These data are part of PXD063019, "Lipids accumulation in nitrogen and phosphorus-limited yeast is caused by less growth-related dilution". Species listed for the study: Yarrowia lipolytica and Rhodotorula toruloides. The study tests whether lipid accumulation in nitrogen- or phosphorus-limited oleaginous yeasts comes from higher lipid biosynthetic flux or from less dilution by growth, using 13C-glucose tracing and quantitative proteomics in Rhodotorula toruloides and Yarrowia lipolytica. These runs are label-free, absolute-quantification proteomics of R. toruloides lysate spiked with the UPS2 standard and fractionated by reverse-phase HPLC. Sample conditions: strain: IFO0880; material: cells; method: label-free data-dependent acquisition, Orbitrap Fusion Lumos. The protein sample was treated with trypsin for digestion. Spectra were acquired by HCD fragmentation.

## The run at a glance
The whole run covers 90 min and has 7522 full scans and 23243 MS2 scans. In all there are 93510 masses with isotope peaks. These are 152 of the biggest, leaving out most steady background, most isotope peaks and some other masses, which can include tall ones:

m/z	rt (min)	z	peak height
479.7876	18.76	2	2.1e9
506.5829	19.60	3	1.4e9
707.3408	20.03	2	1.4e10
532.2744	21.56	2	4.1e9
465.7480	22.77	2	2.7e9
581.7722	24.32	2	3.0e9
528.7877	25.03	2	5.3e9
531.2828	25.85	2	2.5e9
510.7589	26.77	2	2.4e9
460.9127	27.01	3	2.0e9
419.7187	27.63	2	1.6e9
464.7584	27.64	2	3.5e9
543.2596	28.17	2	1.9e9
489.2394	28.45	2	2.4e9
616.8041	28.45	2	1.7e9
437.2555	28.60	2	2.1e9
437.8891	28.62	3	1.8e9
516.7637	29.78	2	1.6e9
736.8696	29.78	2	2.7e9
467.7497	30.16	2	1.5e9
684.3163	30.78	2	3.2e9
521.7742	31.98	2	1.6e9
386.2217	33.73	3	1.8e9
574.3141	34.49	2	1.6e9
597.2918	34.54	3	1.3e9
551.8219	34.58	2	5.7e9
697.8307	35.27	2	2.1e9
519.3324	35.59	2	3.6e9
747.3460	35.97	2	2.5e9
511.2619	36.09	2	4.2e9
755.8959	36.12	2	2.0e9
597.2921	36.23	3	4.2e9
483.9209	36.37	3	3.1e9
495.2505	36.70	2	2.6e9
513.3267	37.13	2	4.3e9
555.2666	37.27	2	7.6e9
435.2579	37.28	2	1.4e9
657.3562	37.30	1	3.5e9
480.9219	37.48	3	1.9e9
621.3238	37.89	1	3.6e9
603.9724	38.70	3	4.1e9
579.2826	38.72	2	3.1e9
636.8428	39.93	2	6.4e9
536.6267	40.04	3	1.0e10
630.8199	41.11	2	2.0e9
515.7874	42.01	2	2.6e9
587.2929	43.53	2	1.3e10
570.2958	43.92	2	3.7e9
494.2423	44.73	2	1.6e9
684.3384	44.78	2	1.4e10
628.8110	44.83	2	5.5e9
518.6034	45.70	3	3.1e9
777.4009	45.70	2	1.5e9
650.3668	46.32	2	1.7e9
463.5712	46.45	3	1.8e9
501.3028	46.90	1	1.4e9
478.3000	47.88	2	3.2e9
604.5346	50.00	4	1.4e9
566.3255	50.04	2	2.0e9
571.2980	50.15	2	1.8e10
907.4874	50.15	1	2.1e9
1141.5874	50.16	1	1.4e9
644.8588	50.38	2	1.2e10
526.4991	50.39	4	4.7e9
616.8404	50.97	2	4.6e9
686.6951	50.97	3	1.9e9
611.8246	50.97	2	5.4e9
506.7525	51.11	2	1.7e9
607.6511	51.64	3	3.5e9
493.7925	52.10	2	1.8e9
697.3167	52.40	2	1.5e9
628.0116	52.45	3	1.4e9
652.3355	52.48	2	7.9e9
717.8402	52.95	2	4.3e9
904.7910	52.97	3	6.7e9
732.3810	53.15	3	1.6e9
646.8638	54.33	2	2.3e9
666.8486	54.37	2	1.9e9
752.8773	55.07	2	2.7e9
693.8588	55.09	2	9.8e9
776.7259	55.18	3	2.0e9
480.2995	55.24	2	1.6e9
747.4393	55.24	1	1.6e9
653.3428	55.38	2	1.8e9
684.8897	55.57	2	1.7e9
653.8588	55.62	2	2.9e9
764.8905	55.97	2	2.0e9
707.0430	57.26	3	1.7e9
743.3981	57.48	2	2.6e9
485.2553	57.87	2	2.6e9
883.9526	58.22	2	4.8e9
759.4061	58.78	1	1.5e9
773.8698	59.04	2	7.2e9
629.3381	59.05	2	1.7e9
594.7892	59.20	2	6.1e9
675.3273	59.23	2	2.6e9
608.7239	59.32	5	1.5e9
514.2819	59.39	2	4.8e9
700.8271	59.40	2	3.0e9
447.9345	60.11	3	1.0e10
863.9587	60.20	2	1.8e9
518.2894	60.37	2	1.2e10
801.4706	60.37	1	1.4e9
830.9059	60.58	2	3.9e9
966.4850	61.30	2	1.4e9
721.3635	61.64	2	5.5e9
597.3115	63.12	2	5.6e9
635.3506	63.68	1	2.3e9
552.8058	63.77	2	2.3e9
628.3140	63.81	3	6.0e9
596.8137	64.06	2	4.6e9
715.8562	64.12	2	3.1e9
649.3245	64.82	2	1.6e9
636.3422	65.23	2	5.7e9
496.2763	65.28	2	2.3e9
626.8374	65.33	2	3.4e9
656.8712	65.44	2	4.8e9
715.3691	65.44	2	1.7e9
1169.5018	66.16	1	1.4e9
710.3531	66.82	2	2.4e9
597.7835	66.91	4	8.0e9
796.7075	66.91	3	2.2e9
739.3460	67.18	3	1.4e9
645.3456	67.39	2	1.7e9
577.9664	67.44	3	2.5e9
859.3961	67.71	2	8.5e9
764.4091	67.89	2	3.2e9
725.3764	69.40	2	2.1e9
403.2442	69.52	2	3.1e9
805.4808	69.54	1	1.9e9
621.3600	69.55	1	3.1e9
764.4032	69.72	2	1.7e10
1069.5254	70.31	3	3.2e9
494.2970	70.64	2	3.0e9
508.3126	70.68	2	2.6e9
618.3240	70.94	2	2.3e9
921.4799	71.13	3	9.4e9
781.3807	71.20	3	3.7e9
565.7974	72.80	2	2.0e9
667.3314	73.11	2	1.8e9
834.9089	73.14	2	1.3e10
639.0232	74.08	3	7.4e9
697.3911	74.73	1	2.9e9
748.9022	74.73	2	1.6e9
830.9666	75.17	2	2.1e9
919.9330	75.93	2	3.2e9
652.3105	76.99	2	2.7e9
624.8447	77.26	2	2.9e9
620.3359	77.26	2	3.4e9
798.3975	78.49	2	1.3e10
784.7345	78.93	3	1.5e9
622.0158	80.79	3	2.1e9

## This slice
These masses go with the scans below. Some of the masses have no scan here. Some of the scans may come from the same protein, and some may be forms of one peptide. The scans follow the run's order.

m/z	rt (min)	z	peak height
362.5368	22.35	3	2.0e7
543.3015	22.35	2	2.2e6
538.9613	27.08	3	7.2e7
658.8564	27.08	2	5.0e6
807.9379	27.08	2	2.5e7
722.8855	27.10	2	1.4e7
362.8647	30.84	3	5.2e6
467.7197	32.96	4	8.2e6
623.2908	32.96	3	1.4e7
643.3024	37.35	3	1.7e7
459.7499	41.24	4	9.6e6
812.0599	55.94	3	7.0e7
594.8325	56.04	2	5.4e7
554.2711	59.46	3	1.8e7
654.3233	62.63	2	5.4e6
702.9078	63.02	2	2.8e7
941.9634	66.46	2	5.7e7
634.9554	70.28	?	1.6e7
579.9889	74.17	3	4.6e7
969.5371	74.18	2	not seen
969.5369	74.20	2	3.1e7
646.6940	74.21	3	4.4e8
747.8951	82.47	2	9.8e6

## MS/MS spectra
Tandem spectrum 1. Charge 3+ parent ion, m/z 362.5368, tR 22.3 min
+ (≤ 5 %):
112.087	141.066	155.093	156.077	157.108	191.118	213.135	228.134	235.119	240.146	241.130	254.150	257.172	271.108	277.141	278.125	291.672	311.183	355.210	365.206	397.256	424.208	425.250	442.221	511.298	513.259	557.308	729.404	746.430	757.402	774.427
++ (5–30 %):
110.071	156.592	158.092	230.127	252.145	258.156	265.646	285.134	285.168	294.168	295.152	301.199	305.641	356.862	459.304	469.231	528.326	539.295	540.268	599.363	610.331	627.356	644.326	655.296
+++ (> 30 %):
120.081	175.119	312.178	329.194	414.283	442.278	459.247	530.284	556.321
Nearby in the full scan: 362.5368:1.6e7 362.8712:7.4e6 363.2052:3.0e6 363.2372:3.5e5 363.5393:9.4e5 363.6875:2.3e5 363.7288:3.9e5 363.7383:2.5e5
Explained peaks: 110.071 [immonium H], 112.087 [immonium R-17], 120.081 [immonium F], 156.592 [y2^2], 157.108 [y1-18], 158.092 [y1-17], 175.119 [y1], 228.134 [internal-LN], 230.127 [y3^2], 240.146 [b2-18], 241.130 [b2-17], 258.156 [b2], 265.646 [y4^2], 285.134 [internal-FH], 294.168 [y2-18], 295.152 [y2-17], 301.199 [a3], 311.183 [b3-18], 312.178 [y2], 329.194 [b3], 356.862 [parent-17^3], 414.283 [a4], 425.250 [b4-17], 442.221 [y3-17], 442.278 [b4], 459.247 [y3], 513.259 [y4-17], 528.326 [a5], 530.284 [y4], 539.295 [b5-17], 556.321 [b5], 599.363 [a6], 610.331 [b6-17], 627.356 [b6], 644.326 [y5], 746.430 [a7], 774.427 [b7]
ID: RTALNAFHR
Posterior probability: 0.99
Source protein: Aminomethyltransferase (FGENESH: predicted gene_3.132, A0A0K3CBB6)

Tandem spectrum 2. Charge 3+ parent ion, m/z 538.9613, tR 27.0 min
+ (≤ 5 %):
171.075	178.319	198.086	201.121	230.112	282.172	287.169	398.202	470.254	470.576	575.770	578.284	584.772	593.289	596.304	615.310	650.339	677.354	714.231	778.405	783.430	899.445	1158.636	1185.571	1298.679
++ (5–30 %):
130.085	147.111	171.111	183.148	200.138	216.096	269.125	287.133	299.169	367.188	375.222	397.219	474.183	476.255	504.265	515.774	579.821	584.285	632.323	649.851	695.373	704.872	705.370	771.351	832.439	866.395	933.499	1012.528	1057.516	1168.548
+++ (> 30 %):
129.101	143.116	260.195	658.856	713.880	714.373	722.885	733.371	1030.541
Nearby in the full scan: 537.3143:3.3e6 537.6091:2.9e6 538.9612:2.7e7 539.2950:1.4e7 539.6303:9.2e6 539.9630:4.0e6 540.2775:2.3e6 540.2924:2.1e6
Explained peaks: 129.101 [y1-18], 130.085 [y1-17], 143.116 [a2], 147.111 [y1], 171.111 [b2], 198.086 [internal-QS-18], 200.138 [internal-AK], 201.121 [internal-TV], 216.096 [internal-QS], 230.112 [internal-TQ], 260.195 [y2], 269.125 [internal-QSA-18], 287.133 [internal-QSA], 287.169 [internal-SAK], 299.169 [b3], 367.188 [y6^2], 375.222 [y3], 474.183 [internal-TQED], 504.265 [y4], 515.774 [y9^2], 579.821 [y10^2], 632.323 [y5], 649.851 [y12-18^2], 650.339 [y12-17^2], 658.856 [y12^2], 713.880 [y13-18^2], 714.373 [y13-17^2], 722.885 [y13^2], 733.371 [y6], 783.430 [b8], 832.439 [y7], 933.499 [y8], 1012.528 [y9-18], 1030.541 [y9], 1158.636 [y10], 1298.679 [y12-18]
ID: AVQSAKPTVTQEDIK
Posterior probability: 0.99
Source protein: vesicle-fusing ATPase (Rt10032_c07g3090, A0A511KFC3)

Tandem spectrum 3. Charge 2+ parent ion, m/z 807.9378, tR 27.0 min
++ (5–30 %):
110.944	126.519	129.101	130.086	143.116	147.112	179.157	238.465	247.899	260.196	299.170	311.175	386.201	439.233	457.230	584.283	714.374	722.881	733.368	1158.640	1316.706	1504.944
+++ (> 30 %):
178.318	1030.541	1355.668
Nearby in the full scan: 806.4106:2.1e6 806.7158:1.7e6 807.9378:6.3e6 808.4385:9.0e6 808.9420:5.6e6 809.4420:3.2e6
The same neutral mass as scan 2, in a different charge state and at about the same time. Recurring here: that scan's b3, y1, y2, y6, y9, y10 and y13^2.
Explained peaks: 129.101 [y1-18], 130.086 [y1-17], 143.116 [a2], 147.112 [y1], 260.196 [y2], 299.170 [b3], 386.201 [b4], 439.233 [b5-18], 714.374 [y13-17^2], 722.881 [y13^2], 733.368 [y6], 1030.541 [y9], 1158.640 [y10], 1316.706 [y12], 1355.668 [b13]
ID: AVQSAKPTVTQEDIK
Posterior probability: 0.99
Source protein: vesicle-fusing ATPase (Rt10032_c07g3090, A0A511KFC3)

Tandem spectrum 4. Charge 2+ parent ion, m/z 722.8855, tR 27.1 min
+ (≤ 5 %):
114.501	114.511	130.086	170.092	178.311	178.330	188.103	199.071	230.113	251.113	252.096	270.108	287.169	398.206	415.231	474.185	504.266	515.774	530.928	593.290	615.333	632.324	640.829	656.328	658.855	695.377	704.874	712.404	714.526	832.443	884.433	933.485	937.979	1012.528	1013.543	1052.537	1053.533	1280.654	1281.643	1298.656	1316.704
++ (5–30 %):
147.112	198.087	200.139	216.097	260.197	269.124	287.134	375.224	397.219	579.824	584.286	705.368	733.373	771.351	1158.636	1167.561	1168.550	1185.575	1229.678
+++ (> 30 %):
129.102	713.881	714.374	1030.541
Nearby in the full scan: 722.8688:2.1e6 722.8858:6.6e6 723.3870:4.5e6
Compared with scan 3, this peptide measures about 170.10 Da lighter. The two peak together, so the shorter may have broken off the longer in the ion source. Shared peaks include scan 3's y1, y2, y6, y9, y10 and y12. Moved by the same mass: that scan's b4 to 216.097 (b2 here), b13 to 1185.575 (b11 here).
Explained peaks: 129.102 [y1-18], 130.086 [y1-17], 147.112 [y1], 188.103 [a2], 198.087 [b2-18], 199.071 [b2-17], 200.139 [internal-AK], 216.097 [b2], 230.113 [internal-TQ], 260.197 [y2], 269.124 [b3-18], 270.108 [b3-17], 287.134 [b3], 287.169 [internal-SAK], 375.224 [y3], 397.219 [b4-18], 398.206 [b4-17], 415.231 [b4], 474.185 [internal-TQED], 504.266 [y4], 515.774 [y9^2], 579.824 [y10^2], 584.286 [b11-18^2], 593.290 [b11^2], 632.324 [y5], 640.829 [b12-18^2], 656.328 [internal-PTVTQE], 658.855 [y12^2], 695.377 [b7-17], 712.404 [b7], 713.881 [parent-18^2], 714.374 [parent-17^2], 733.373 [y6], 832.443 [y7], 933.485 [y8], 1012.528 [y9-18], 1030.541 [y9], 1052.537 [b10-18], 1053.533 [b10-18 M+1], 1158.636 [y10], 1167.561 [b11-18], 1168.550 [b11-17], 1185.575 [b11], 1229.678 [y11], 1280.654 [b12-18], 1281.643 [b12-17], 1298.656 [b12], 1316.704 [y12]
ID: QSAKPTVTQEDIK
Posterior probability: 0.99
Source protein: vesicle-fusing ATPase (Rt10032_c07g3090, A0A511KFC3)

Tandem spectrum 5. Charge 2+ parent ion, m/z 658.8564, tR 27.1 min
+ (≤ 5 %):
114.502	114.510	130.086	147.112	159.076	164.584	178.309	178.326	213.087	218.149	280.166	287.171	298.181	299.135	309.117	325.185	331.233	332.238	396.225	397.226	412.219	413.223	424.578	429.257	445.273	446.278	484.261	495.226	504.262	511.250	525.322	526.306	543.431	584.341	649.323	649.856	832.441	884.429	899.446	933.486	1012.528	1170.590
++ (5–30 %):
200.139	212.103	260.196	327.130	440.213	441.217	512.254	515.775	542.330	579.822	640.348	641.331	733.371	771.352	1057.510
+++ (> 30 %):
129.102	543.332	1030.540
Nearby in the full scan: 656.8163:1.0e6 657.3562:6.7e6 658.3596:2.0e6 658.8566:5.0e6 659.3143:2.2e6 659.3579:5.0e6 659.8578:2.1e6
Relative to scan 4, this peptide measures about 128.06 Da lighter. The two peak together, so the shorter may have broken off the longer in the ion source. Shared peaks include that scan's y2, y4, y6, y7, y8, y9, y9^2 and y10^2. Moved by the same mass: that scan's b3 to 159.076 (b2 here), b4 to 287.171 (b3 here), b7 to 584.341 (b6 here), b11 to 1057.510 (b10 here), b12 to 1170.590 (b11 here).
Explained peaks: 129.102 [y1-18], 130.086 [y1-17], 147.112 [y1], 159.076 [b2], 260.196 [y2], 287.171 [b3], 504.262 [y4], 515.775 [y9^2], 579.822 [y10^2], 584.341 [b6], 649.856 [parent-18^2], 733.371 [y6], 832.441 [y7], 933.486 [y8], 1012.528 [y9-18], 1030.540 [y9], 1057.510 [b10], 1170.590 [b11]
ID: SAKPTVTQEDIK
Posterior probability: 0.99
Source protein: vesicle-fusing ATPase (Rt10032_c07g3090, A0A511KFC3)

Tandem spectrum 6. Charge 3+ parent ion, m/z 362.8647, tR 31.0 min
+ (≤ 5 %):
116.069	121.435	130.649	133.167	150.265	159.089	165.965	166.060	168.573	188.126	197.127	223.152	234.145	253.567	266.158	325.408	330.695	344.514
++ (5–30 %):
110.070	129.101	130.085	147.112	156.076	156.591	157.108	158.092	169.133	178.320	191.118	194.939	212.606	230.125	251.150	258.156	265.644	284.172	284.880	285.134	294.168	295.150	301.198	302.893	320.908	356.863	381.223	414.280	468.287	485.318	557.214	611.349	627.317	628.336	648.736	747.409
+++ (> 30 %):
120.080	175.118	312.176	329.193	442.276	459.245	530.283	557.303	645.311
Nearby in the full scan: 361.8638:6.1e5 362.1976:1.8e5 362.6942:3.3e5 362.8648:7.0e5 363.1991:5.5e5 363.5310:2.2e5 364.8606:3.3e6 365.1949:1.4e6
Relative to scan 1, the neutral mass is about 0.98 Da heavier. The peaks in common include that scan's b4, y1, y2, y2^2, y3, y3^2, y4 and y4^2. Shifted by that mass: scan 1's b5 to 557.303, b6 to 628.336, y5 to 645.311.
Explained peaks: 110.070 [immonium H], 120.080 [immonium F], 156.591 [y2^2], 157.108 [y1-18], 158.092 [y1-17], 175.118 [y1], 230.125 [y3^2], 258.156 [b2], 265.644 [y4^2], 285.134 [internal-FH], 294.168 [y2-18], 295.150 [y2-17], 301.198 [a3], 312.176 [y2], 329.193 [b3], 356.863 [parent-18^3], 414.280 [a4], 442.276 [b4], 459.245 [y3], 530.283 [y4], 557.303 [b5], 628.336 [b6], 645.311 [y5]
ID: RTALN[Deamidated]AFHR
Posterior probability: 0.99
Source protein: Aminomethyltransferase (FGENESH: predicted gene_3.132, A0A0K3CBB6)

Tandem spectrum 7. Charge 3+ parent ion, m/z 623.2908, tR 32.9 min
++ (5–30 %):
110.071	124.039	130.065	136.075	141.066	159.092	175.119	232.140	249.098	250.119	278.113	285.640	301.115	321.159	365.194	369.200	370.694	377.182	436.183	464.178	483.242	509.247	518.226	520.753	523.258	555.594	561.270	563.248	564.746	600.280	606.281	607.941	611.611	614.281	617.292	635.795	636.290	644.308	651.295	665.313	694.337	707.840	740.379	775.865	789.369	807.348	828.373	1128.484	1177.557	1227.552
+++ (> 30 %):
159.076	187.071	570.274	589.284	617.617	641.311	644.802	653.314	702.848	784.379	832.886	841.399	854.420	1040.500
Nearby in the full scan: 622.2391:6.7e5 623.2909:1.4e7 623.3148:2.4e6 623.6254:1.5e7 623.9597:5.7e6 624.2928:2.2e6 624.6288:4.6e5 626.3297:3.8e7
Explained peaks: 110.071 [immonium H], 136.075 [immonium Y], 159.076 [a2], 159.092 [immonium W], 175.119 [y1], 187.071 [b2], 232.140 [y2], 250.119 [internal-NY-28], 278.113 [internal-NY], 285.640 [y5^2], 301.115 [b3], 321.159 [y6^2], 365.194 [internal-VQH], 369.200 [y3], 370.694 [y7^2], 377.182 [internal-NYV], 436.183 [a4], 464.178 [b4], 483.242 [y4], 520.753 [y9^2], 523.258 [y13^3], 561.270 [y14^3], 563.248 [b5], 564.746 [b9^2], 570.274 [y5], 589.284 [y10^2], 614.281 [b10^2], 617.292 [parent-18^3], 617.617 [parent-17^3], 641.311 [y6], 644.308 [y11-18^2], 644.802 [y11-17^2], 653.314 [y11^2], 694.337 [y12-17^2], 702.848 [y12^2], 740.379 [y7], 775.865 [y13-17^2], 784.379 [y13^2], 832.886 [y14-17^2], 841.399 [y14^2], 854.420 [y8], 1040.500 [y9], 1128.484 [b9], 1177.557 [y10], 1227.552 [b10]
ID: GENYVQHWNVASNHGR
Posterior probability: 0.99
Source protein: FGENESH: predicted gene_12.71 protein (FGENESH: predicted gene_12.71, A0A0K3CNK4)

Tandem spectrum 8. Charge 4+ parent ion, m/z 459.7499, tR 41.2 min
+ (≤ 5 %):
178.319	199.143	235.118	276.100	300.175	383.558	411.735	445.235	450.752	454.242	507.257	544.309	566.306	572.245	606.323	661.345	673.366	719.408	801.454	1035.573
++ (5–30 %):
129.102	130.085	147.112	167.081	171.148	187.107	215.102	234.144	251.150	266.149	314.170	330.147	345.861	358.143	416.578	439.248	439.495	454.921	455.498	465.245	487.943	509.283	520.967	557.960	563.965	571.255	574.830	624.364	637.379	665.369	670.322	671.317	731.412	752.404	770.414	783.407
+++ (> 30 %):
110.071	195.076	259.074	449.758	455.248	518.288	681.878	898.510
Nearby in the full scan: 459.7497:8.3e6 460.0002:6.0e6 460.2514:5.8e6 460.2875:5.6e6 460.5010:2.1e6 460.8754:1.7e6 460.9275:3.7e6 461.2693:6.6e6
Explained peaks: 110.071 [immonium H], 129.102 [y1-18], 130.085 [y1-17], 147.112 [y1], 171.148 [internal-VV-28], 187.107 [internal-VS], 199.143 [internal-VV], 215.102 [internal-VD], 234.144 [y2], 235.118 [internal-HP], 251.150 [internal-LH], 259.074 [b2-17], 276.100 [b2], 300.175 [y8^3], 314.170 [internal-VVD], 345.861 [y9^3], 358.143 [b3-17], 383.558 [y10^3], 416.578 [y11^3], 449.758 [y8^2], 454.921 [y12^3], 455.248 [parent-18^4], 455.498 [parent-17^4], 465.245 [internal-DVLH], 487.943 [y13^3], 509.283 [y9-18^2], 518.288 [y9^2], 520.967 [y14^3], 544.309 [y5], 563.965 [b15^3], 566.306 [internal-PTRPN], 571.255 [b5-18], 574.830 [y10^2], 624.364 [y11^2], 665.369 [internal-PTRPNV], 670.322 [b6-18], 673.366 [y12-17^2], 681.878 [y12^2], 731.412 [y13^2], 783.407 [b7-18], 801.454 [y7], 898.510 [y8], 1035.573 [y9]
ID: QM[Oxidation]VVDVLHPTRPNVSK
Posterior probability: 0.99
Source protein: RHTO0S01e07228g1_1 (AAT19DRAFT_9351, A0A061AKE7)

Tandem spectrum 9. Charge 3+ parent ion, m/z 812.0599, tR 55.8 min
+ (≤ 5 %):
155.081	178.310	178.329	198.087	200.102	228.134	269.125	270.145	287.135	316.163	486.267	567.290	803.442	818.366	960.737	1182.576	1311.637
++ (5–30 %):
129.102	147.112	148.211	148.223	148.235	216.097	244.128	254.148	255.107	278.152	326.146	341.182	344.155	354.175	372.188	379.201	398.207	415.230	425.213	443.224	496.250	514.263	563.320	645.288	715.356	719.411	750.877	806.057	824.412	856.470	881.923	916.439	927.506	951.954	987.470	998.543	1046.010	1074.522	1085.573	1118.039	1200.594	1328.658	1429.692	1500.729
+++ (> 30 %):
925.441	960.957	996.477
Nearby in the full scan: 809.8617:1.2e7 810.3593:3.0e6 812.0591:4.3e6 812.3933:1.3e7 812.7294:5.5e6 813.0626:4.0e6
Explained peaks: 129.102 [y1-18], 147.112 [y1], 198.087 [internal-GAS-18], 200.102 [b3], 216.097 [internal-GAS], 228.134 [internal-GVA], 244.128 [internal-SGV], 269.125 [b4-18], 278.152 [y2], 287.135 [b4], 316.163 [a5], 326.146 [b5-18], 344.155 [b5], 379.201 [y3], 415.230 [a6], 425.213 [b6-18], 443.224 [b6], 486.267 [a7], 496.250 [b7-18], 514.263 [b7], 563.320 [y5], 567.290 [b8-18], 715.356 [y14^2], 719.411 [y7], 750.877 [y15^2], 806.057 [parent-18^3], 824.412 [y16^2], 856.470 [y8], 881.923 [y17^2], 916.439 [y18-18^2], 925.441 [y18^2], 927.506 [y9], 951.954 [y19-18^2], 960.957 [y19^2], 996.477 [y20^2], 998.543 [y10], 1046.010 [y21^2], 1074.522 [y22^2], 1085.573 [y11], 1118.039 [y23^2], 1182.576 [y12-18], 1200.594 [y12], 1311.637 [y13-17], 1328.658 [y13], 1429.692 [y14], 1500.729 [y15]
ID: AGASGVAASDFATQDSAAHGVALTMK
Posterior probability: 0.99
Source protein: a variant or close relative of vesicle-fusing ATPase (Rt10032_c07g3090, A0A511KFC3)

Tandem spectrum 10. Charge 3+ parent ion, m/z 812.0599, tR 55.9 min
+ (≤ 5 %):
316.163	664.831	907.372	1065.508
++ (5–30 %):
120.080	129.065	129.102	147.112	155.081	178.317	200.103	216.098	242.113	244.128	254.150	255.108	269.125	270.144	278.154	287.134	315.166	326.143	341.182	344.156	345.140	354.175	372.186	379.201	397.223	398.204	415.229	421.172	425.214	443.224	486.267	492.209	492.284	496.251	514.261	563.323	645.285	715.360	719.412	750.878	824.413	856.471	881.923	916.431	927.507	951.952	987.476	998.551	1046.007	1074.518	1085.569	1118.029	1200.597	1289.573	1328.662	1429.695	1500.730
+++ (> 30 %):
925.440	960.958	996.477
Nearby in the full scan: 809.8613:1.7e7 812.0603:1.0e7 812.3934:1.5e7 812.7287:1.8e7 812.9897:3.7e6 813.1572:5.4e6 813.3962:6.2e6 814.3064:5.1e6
Same precursor as scan 9 and at about the same time. The peaks in common include scan 9's y16^2, y17^2, y18^2, y19^2, y20^2, y21^2, y22^2 and y23^2.
Explained peaks: 120.080 [immonium F], 129.065 [b2], 129.102 [y1-18], 147.112 [y1], 200.103 [b3], 216.098 [internal-GAS], 244.128 [internal-SGV], 269.125 [b4-18], 278.154 [y2], 287.134 [b4], 315.166 [internal-ASGV], 316.163 [a5], 326.143 [b5-18], 344.156 [b5], 345.140 [internal-TQD], 379.201 [y3], 415.229 [a6], 421.172 [internal-ASDF], 425.214 [b6-18], 443.224 [b6], 486.267 [a7], 492.284 [y4], 496.251 [b7-18], 514.261 [b7], 563.323 [y5], 664.831 [y13^2], 715.360 [y14^2], 719.412 [y7], 750.878 [y15^2], 824.413 [y16^2], 856.471 [y8], 881.923 [y17^2], 925.440 [y18^2], 927.507 [y9], 951.952 [y19-18^2], 960.958 [y19^2], 987.476 [y20-18^2], 996.477 [y20^2], 998.551 [y10], 1046.007 [y21^2], 1065.508 [y22-18^2], 1074.518 [y22^2], 1085.569 [y11], 1118.029 [y23^2], 1200.597 [y12], 1328.662 [y13], 1429.695 [y14], 1500.730 [y15]
ID: AGASGVAASDFATQDSAAHGVALTMK
Posterior probability: 0.99
Source protein: a variant or close relative of vesicle-fusing ATPase (Rt10032_c07g3090, A0A511KFC3)

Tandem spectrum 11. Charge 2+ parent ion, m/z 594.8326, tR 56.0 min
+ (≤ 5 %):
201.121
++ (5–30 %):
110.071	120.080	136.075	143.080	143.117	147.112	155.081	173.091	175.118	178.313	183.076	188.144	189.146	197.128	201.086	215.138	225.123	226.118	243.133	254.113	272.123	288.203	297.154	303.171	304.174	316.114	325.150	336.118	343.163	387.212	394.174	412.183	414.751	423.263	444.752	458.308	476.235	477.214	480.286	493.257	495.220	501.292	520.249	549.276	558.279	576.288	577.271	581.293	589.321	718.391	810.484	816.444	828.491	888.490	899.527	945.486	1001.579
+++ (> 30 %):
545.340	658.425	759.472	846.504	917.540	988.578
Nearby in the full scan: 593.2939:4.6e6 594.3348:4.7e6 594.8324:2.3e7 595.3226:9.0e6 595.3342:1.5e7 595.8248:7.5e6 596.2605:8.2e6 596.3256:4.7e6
Explained peaks: 143.080 [internal-AA], 173.091 [a2], 175.118 [y1], 183.076 [b2-18], 197.128 [internal-TL-18], 201.086 [b2], 201.121 [internal-LS], 215.138 [internal-TL], 254.113 [b3-18], 272.123 [b3], 288.203 [y2], 325.150 [b4-18], 343.163 [b4], 412.183 [b5-18], 414.751 [y8-18^2], 458.308 [y4], 545.340 [y5], 658.425 [y6], 759.472 [y7], 828.491 [y8-18], 846.504 [y8], 899.527 [y9-18], 917.540 [y9], 988.578 [y10]
ID: EAAASTLSGIIR
Posterior probability: 0.99
Source protein: a variant or close relative of vesicle-fusing ATPase (Rt10032_c07g3090, A0A511KFC3)

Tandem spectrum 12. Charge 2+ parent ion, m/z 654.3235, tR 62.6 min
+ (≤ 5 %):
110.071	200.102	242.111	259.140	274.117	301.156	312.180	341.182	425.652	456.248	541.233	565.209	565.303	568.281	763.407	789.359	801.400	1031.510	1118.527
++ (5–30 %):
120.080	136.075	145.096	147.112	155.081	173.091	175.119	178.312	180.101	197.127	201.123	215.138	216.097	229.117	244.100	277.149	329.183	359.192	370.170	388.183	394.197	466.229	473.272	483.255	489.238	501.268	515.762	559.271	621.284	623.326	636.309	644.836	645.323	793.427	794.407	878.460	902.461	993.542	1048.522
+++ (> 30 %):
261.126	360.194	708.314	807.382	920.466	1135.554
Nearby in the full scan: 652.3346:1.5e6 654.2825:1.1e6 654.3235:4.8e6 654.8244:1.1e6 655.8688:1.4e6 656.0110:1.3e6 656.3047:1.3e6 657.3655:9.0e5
Explained peaks: 120.080 [immonium F], 145.096 [a2], 155.081 [b2-18], 173.091 [b2], 175.119 [y1], 216.097 [internal-SQ], 242.111 [b3-18], 329.183 [internal-SQL], 370.170 [b4-18], 388.183 [b4], 473.272 [a5], 483.255 [b5-18], 501.268 [b5], 515.762 [y8-18^2], 559.271 [y9-18^2], 568.281 [y9^2], 621.284 [y4], 645.323 [parent-18^2], 708.314 [y5], 807.382 [y6], 902.461 [y7-18], 920.466 [y7], 1031.510 [y8-17], 1048.522 [y8], 1118.527 [y9-17], 1135.554 [y9]
ID: ATSQLVSC[Nethylmaleimide]FAR
Posterior probability: 0.99
Source protein: vesicle-fusing ATPase (Rt10032_c07g3090, A0A511KFC3)

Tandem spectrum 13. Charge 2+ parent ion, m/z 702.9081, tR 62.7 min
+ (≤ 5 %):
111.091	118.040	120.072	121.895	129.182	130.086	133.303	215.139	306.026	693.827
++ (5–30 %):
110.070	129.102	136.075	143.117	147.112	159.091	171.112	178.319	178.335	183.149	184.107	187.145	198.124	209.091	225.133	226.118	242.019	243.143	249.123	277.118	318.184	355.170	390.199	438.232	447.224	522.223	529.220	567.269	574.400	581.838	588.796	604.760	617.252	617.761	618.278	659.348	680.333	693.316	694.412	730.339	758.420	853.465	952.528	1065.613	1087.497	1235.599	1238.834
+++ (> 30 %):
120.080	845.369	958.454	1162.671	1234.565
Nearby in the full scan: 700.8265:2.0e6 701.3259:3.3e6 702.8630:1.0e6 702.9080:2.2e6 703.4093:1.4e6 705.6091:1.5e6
Explained peaks: 129.102 [y1-18], 130.086 [y1-17], 136.075 [immonium Y], 147.112 [y1], 225.133 [b2-18], 226.118 [b2-17], 243.143 [b2], 581.838 [y10^2], 853.465 [y7], 952.528 [y8], 1065.613 [y9], 1162.671 [y10]
ID: NKPLVEYITSLK
Posterior probability: 0.90
Source protein: a variant or close relative of vesicle-fusing ATPase (Rt10032_c07g3090, A0A511KFC3)
Likely co-fragmented peptide: AVFELDYEQYK, charge 2, m/z 702.84; its peaks: 171.112 [b2], 438.232 [y3], 447.224 [b4], 730.339 [y5], 845.369 [y6]

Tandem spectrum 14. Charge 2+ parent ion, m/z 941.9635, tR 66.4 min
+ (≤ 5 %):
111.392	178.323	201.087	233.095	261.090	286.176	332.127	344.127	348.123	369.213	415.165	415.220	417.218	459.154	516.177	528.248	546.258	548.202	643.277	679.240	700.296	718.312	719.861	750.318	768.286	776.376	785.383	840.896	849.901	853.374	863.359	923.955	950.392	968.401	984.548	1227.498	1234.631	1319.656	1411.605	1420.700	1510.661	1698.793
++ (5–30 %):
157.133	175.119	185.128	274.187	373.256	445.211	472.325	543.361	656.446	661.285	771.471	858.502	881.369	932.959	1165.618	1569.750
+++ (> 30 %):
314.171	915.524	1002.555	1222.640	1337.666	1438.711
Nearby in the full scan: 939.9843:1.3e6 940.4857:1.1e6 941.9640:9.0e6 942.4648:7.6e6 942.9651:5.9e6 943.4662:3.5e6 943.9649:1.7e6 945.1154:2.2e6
Explained peaks: 157.133 [a2], 175.119 [y1], 185.128 [b2], 201.087 [internal-AE], 233.095 [internal-MT], 261.090 [internal-EM], 274.187 [y2], 286.176 [a3], 314.171 [b3], 332.127 [internal-AEM], 348.123 [internal-MTD], 373.256 [y3], 417.218 [a4], 445.211 [b4], 472.325 [y4], 528.248 [b5-18], 543.361 [y5], 546.258 [b5], 643.277 [b6-18], 656.446 [y6], 661.285 [b6], 700.296 [b7-18], 718.312 [b7], 719.861 [y14^2], 771.471 [y7], 776.376 [y15-18^2], 785.383 [y15^2], 840.896 [y16-18^2], 849.901 [y16^2], 853.374 [a8], 858.502 [y8], 863.359 [b8-18], 881.369 [b8], 915.524 [y9], 932.959 [parent-18^2], 950.392 [b9-18], 968.401 [b9], 984.548 [y10-18], 1002.555 [y10], 1165.618 [y11], 1222.640 [y12], 1319.656 [y13-18], 1337.666 [y13], 1411.605 [b14], 1420.700 [y14-18], 1438.711 [y14], 1510.661 [b15], 1569.750 [y15], 1698.793 [y16]
ID: LAEMTDGYSGSDLAVVVR
Posterior probability: 0.99
Source protein: vesicle-fusing ATPase (Rt10032_c07g3090, A0A511KFC3)

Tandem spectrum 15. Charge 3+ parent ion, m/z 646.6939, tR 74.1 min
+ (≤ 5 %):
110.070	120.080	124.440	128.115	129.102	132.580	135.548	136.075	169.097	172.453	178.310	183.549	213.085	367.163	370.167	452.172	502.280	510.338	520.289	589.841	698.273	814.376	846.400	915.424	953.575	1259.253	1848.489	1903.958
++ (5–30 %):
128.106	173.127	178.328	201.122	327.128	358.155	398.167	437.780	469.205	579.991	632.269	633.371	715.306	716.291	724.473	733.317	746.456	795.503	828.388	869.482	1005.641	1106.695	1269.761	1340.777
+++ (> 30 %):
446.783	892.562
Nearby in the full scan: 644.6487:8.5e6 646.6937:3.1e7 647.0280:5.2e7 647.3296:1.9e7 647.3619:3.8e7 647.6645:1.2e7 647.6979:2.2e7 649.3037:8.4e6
Explained peaks: 110.070 [immonium H], 129.102 [y1-18], 136.075 [immonium Y], 169.097 [internal-PA], 173.127 [a2], 201.122 [b2], 213.085 [internal-PD], 327.128 [internal-PDN], 398.167 [internal-PDNA], 437.780 [y8-18^2], 446.783 [y8^2], 469.205 [internal-PDNAA], 510.338 [y4], 520.289 [internal-PATLH], 579.991 [y16^3], 632.269 [internal-PDNAAY], 633.371 [internal-PATLHL], 724.473 [y6], 795.503 [y7], 814.376 [b8-18], 869.482 [y16^2], 892.562 [y8], 915.424 [b9-18], 1005.641 [y9], 1106.695 [y10], 1269.761 [y11], 1340.777 [y12]
ID: VTPDNAAYTIPATLHLIK
Posterior probability: 0.99
Source protein: BY PROTMAP: gi|472584306|gb|EMS21900.1| diamine N-acetyltransferase [Rhodosporidium toruloides NP11] gi|647395360|emb|CDR36702.1| RHTO0S02e05798g1_1 [Rhodosporidium toruloides] (FGENESH: predicted gene_8.308, A0A0K3CIX0)

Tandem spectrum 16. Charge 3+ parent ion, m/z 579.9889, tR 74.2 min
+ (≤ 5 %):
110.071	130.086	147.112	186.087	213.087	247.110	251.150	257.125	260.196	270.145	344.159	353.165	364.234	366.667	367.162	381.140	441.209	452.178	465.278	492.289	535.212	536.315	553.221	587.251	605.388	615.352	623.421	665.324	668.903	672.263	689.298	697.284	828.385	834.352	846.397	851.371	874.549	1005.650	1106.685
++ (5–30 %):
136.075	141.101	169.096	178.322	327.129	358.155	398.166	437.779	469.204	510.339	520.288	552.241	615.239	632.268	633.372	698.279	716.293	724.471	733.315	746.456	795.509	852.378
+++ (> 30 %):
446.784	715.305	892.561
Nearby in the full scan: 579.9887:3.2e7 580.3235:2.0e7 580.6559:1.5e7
Against scan 15, the neutral mass is about 200.12 Da lighter. Shared peaks include scan 15's y4, y6, y7, y8, y8^2, y9 and y10.
Explained peaks: 110.071 [immonium H], 130.086 [y1-17], 136.075 [immonium Y], 141.101 [internal-PA-28], 147.112 [y1], 169.096 [internal-PA], 186.087 [internal-NA], 213.087 [b2], 251.150 [internal-LH], 257.125 [internal-NAA], 260.196 [y2], 270.145 [internal-PAT], 327.129 [b3], 364.234 [internal-LHL], 381.140 [b4-17], 398.166 [b4], 437.779 [y8-18^2], 441.209 [a5], 446.784 [y8^2], 452.178 [b5-17], 465.278 [internal-TLHL], 469.204 [b5], 510.339 [y4], 520.288 [internal-PATLH], 615.239 [b6-17], 623.421 [y5], 632.268 [b6], 633.372 [internal-PATLHL], 715.305 [b7-18], 716.293 [b7-17], 724.471 [y6], 733.315 [b7], 795.509 [y7], 828.385 [b8-18], 846.397 [b8], 874.549 [y8-18], 892.561 [y8], 1005.650 [y9], 1106.685 [y10]
ID: PDNAAYTIPATLHLIK
Posterior probability: 0.99
Source protein: BY PROTMAP: gi|472584306|gb|EMS21900.1| diamine N-acetyltransferase [Rhodosporidium toruloides NP11] gi|647395360|emb|CDR36702.1| RHTO0S02e05798g1_1 [Rhodosporidium toruloides] (FGENESH: predicted gene_8.308, A0A0K3CIX0)

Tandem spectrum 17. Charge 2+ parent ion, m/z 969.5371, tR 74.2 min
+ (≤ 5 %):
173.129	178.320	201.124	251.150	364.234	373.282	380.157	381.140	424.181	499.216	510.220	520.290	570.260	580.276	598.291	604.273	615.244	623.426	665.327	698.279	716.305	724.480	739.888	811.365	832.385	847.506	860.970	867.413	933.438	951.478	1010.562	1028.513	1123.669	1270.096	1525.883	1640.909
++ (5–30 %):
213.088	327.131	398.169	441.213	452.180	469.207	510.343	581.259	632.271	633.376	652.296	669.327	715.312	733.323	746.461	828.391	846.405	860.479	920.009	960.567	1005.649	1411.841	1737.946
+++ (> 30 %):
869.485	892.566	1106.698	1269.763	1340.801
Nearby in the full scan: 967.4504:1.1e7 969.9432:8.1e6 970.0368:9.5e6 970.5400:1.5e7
Same neutral mass as scan 15, in a different charge state and at about the same time. The peaks in common include that scan's y4, y6, y8, y9, y10, y11, y12 and y16^2.
Explained peaks: 173.129 [a2], 201.124 [b2], 213.088 [internal-PD], 251.150 [internal-LH], 327.131 [internal-PDN], 364.234 [internal-LHL], 373.282 [y3], 398.169 [internal-PDNA], 469.207 [internal-PDNAA], 510.220 [b5-17], 510.343 [y4], 520.290 [internal-PATLH], 580.276 [b6-18], 581.259 [b6-17], 598.291 [b6], 623.426 [y5], 632.271 [internal-PDNAAY], 633.376 [internal-PATLHL], 652.296 [b7-17], 669.327 [b7], 724.480 [y6], 832.385 [b8], 860.479 [y16-18^2], 860.970 [y16-17^2], 869.485 [y16^2], 892.566 [y8], 920.009 [y17^2], 933.438 [b9], 1005.649 [y9], 1028.513 [b10-18], 1106.698 [y10], 1269.763 [y11], 1340.801 [y12], 1411.841 [y13], 1525.883 [y14], 1640.909 [y15]
ID: VTPDNAAYTIPATLHLIK
Posterior probability: 0.99
Source protein: BY PROTMAP: gi|472584306|gb|EMS21900.1| diamine N-acetyltransferase [Rhodosporidium toruloides NP11] gi|647395360|emb|CDR36702.1| RHTO0S02e05798g1_1 [Rhodosporidium toruloides] (FGENESH: predicted gene_8.308, A0A0K3CIX0)

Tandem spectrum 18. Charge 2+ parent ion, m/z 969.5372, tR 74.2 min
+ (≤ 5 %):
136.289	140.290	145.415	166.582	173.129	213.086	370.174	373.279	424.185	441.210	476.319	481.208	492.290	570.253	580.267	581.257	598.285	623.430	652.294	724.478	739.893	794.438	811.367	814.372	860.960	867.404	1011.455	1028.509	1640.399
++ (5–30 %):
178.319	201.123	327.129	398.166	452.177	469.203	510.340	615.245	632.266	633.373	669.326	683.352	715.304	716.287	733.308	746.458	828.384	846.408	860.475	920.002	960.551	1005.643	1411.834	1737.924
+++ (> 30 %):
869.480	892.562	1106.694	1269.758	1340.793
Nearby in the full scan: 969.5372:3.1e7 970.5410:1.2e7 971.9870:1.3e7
The same neutral mass as scan 15, at another charge and at about the same time. Recurring here: that scan's y4, y6, y8, y9, y10, y11, y12 and y16^2.
Explained peaks: 173.129 [a2], 201.123 [b2], 213.086 [internal-PD], 327.129 [internal-PDN], 373.279 [y3], 398.166 [internal-PDNA], 469.203 [internal-PDNAA], 510.340 [y4], 580.267 [b6-18], 581.257 [b6-17], 598.285 [b6], 623.430 [y5], 632.266 [internal-PDNAAY], 633.373 [internal-PATLHL], 652.294 [b7-17], 669.326 [b7], 724.478 [y6], 814.372 [b8-18], 860.475 [y16-18^2], 860.960 [y16-17^2], 869.480 [y16^2], 892.562 [y8], 920.002 [y17^2], 1005.643 [y9], 1028.509 [b10-18], 1106.694 [y10], 1269.758 [y11], 1340.793 [y12], 1411.834 [y13]
ID: VTPDNAAYTIPATLHLIK
Posterior probability: 0.99
Source protein: BY PROTMAP: gi|472584306|gb|EMS21900.1| diamine N-acetyltransferase [Rhodosporidium toruloides NP11] gi|647395360|emb|CDR36702.1| RHTO0S02e05798g1_1 [Rhodosporidium toruloides] (FGENESH: predicted gene_8.308, A0A0K3CIX0)

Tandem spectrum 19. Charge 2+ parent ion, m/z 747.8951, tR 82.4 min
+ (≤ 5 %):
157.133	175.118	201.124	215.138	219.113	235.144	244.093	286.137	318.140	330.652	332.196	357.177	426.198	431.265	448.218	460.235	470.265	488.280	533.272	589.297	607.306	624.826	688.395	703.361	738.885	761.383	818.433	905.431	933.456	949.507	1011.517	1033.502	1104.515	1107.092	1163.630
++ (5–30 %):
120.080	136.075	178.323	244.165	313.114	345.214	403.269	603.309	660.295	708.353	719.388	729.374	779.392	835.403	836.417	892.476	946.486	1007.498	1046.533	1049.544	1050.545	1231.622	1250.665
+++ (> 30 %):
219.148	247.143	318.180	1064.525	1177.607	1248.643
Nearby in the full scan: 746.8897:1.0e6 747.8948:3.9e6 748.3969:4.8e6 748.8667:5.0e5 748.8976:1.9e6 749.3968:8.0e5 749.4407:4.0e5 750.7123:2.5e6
Explained peaks: 120.080 [immonium F], 219.113 [internal-FA], 219.148 [a2], 244.165 [y2], 247.143 [b2], 286.137 [internal-LGD], 318.180 [b3], 332.196 [internal-FAL], 345.214 [y3], 357.177 [internal-ALGD], 403.269 [a4], 431.265 [b4], 460.235 [y4], 488.280 [b5], 603.309 [b6], 607.306 [y5], 624.826 [y12^2], 708.353 [y6], 738.885 [parent-18^2], 761.383 [y7-18], 779.392 [y7], 892.476 [y8], 1007.498 [y9], 1064.525 [y10], 1177.607 [y11], 1231.622 [y12-17], 1248.643 [y12]
ID: VFALGDIATFDTPK
Posterior probability: 0.99
Source protein: FGENESH: predicted gene_12.71 protein (FGENESH: predicted gene_12.71, A0A0K3CNK4)

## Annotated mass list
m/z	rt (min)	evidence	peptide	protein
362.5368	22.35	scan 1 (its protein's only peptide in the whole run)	RTALNAFHR	Aminomethyltransferase (A0A0K3CBB6) (rests on one peptide)
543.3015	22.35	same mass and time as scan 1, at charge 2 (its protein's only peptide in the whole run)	RTALNAFHR	Aminomethyltransferase (A0A0K3CBB6) (rests on one peptide)
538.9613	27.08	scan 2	AVQSAKPTVTQEDIK	vesicle-fusing ATPase (A0A511KFC3)
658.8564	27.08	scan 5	SAKPTVTQEDIK	vesicle-fusing ATPase (A0A511KFC3)
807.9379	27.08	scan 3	AVQSAKPTVTQEDIK	vesicle-fusing ATPase (A0A511KFC3)
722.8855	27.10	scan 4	QSAKPTVTQEDIK	vesicle-fusing ATPase (A0A511KFC3)
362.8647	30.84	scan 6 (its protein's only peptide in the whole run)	RTALN[Deamidated]AFHR	Aminomethyltransferase (A0A0K3CBB6) (rests on one peptide)
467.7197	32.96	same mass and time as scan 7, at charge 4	GENYVQHWNVASNHGR	FGENESH: predicted gene_12.71 protein (A0A0K3CNK4)
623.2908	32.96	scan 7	GENYVQHWNVASNHGR	FGENESH: predicted gene_12.71 protein (A0A0K3CNK4)
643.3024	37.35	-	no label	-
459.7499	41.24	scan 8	QM[Oxidation]VVDVLHPTRPNVSK	RHTO0S01e07228g1_1 (A0A061AKE7)
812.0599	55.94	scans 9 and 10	AGASGVAASDFATQDSAAHGVALTMK	a variant or close relative of vesicle-fusing ATPase (A0A511KFC3)
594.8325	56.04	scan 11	EAAASTLSGIIR	a variant or close relative of vesicle-fusing ATPase (A0A511KFC3)
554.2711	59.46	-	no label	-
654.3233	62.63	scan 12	ATSQLVSC[Nethylmaleimide]FAR	vesicle-fusing ATPase (A0A511KFC3)
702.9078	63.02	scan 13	NKPLVEYITSLK	a variant or close relative of vesicle-fusing ATPase (A0A511KFC3)
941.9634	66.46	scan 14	LAEMTDGYSGSDLAVVVR	vesicle-fusing ATPase (A0A511KFC3)
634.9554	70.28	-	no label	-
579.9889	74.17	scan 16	PDNAAYTIPATLHLIK	BY PROTMAP: gi|472584306|gb|EMS21900.1| diamine N-acetyltransferase [Rhodosporidium toruloides NP11] gi|647395360|emb|CDR36702.1| RHTO0S02e05798g1_1 [Rhodosporidium toruloides] (A0A0K3CIX0)
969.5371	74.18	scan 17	VTPDNAAYTIPATLHLIK	BY PROTMAP: gi|472584306|gb|EMS21900.1| diamine N-acetyltransferase [Rhodosporidium toruloides NP11] gi|647395360|emb|CDR36702.1| RHTO0S02e05798g1_1 [Rhodosporidium toruloides] (A0A0K3CIX0)
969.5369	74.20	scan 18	VTPDNAAYTIPATLHLIK	BY PROTMAP: gi|472584306|gb|EMS21900.1| diamine N-acetyltransferase [Rhodosporidium toruloides NP11] gi|647395360|emb|CDR36702.1| RHTO0S02e05798g1_1 [Rhodosporidium toruloides] (A0A0K3CIX0)
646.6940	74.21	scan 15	VTPDNAAYTIPATLHLIK	BY PROTMAP: gi|472584306|gb|EMS21900.1| diamine N-acetyltransferase [Rhodosporidium toruloides NP11] gi|647395360|emb|CDR36702.1| RHTO0S02e05798g1_1 [Rhodosporidium toruloides] (A0A0K3CIX0)
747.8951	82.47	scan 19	VFALGDIATFDTPK	FGENESH: predicted gene_12.71 protein (A0A0K3CNK4)

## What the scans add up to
- Scans 2, 3, 4, 5, 9, 10, 11, 12, 13 and 14: 8 peptides of vesicle-fusing ATPase (Rt10032_c07g3090, A0A511KFC3) or of its close relatives.
- Scans 7 and 19: 2 peptides of FGENESH: predicted gene_12.71 protein (FGENESH: predicted gene_12.71, A0A0K3CNK4). These scans cover residues 468-497 of its 594 residues.
- Scans 15, 16, 17 and 18: 2 peptides of BY PROTMAP: gi|472584306|gb|EMS21900.1| diamine N-acetyltransferase [Rhodosporidium toruloides NP11] gi|647395360|emb|CDR36702.1| RHTO0S02e05798g1_1 [Rhodosporidium toruloides] (FGENESH: predicted gene_8.308, A0A0K3CIX0). These scans cover residues 13-30 of its 177 residues.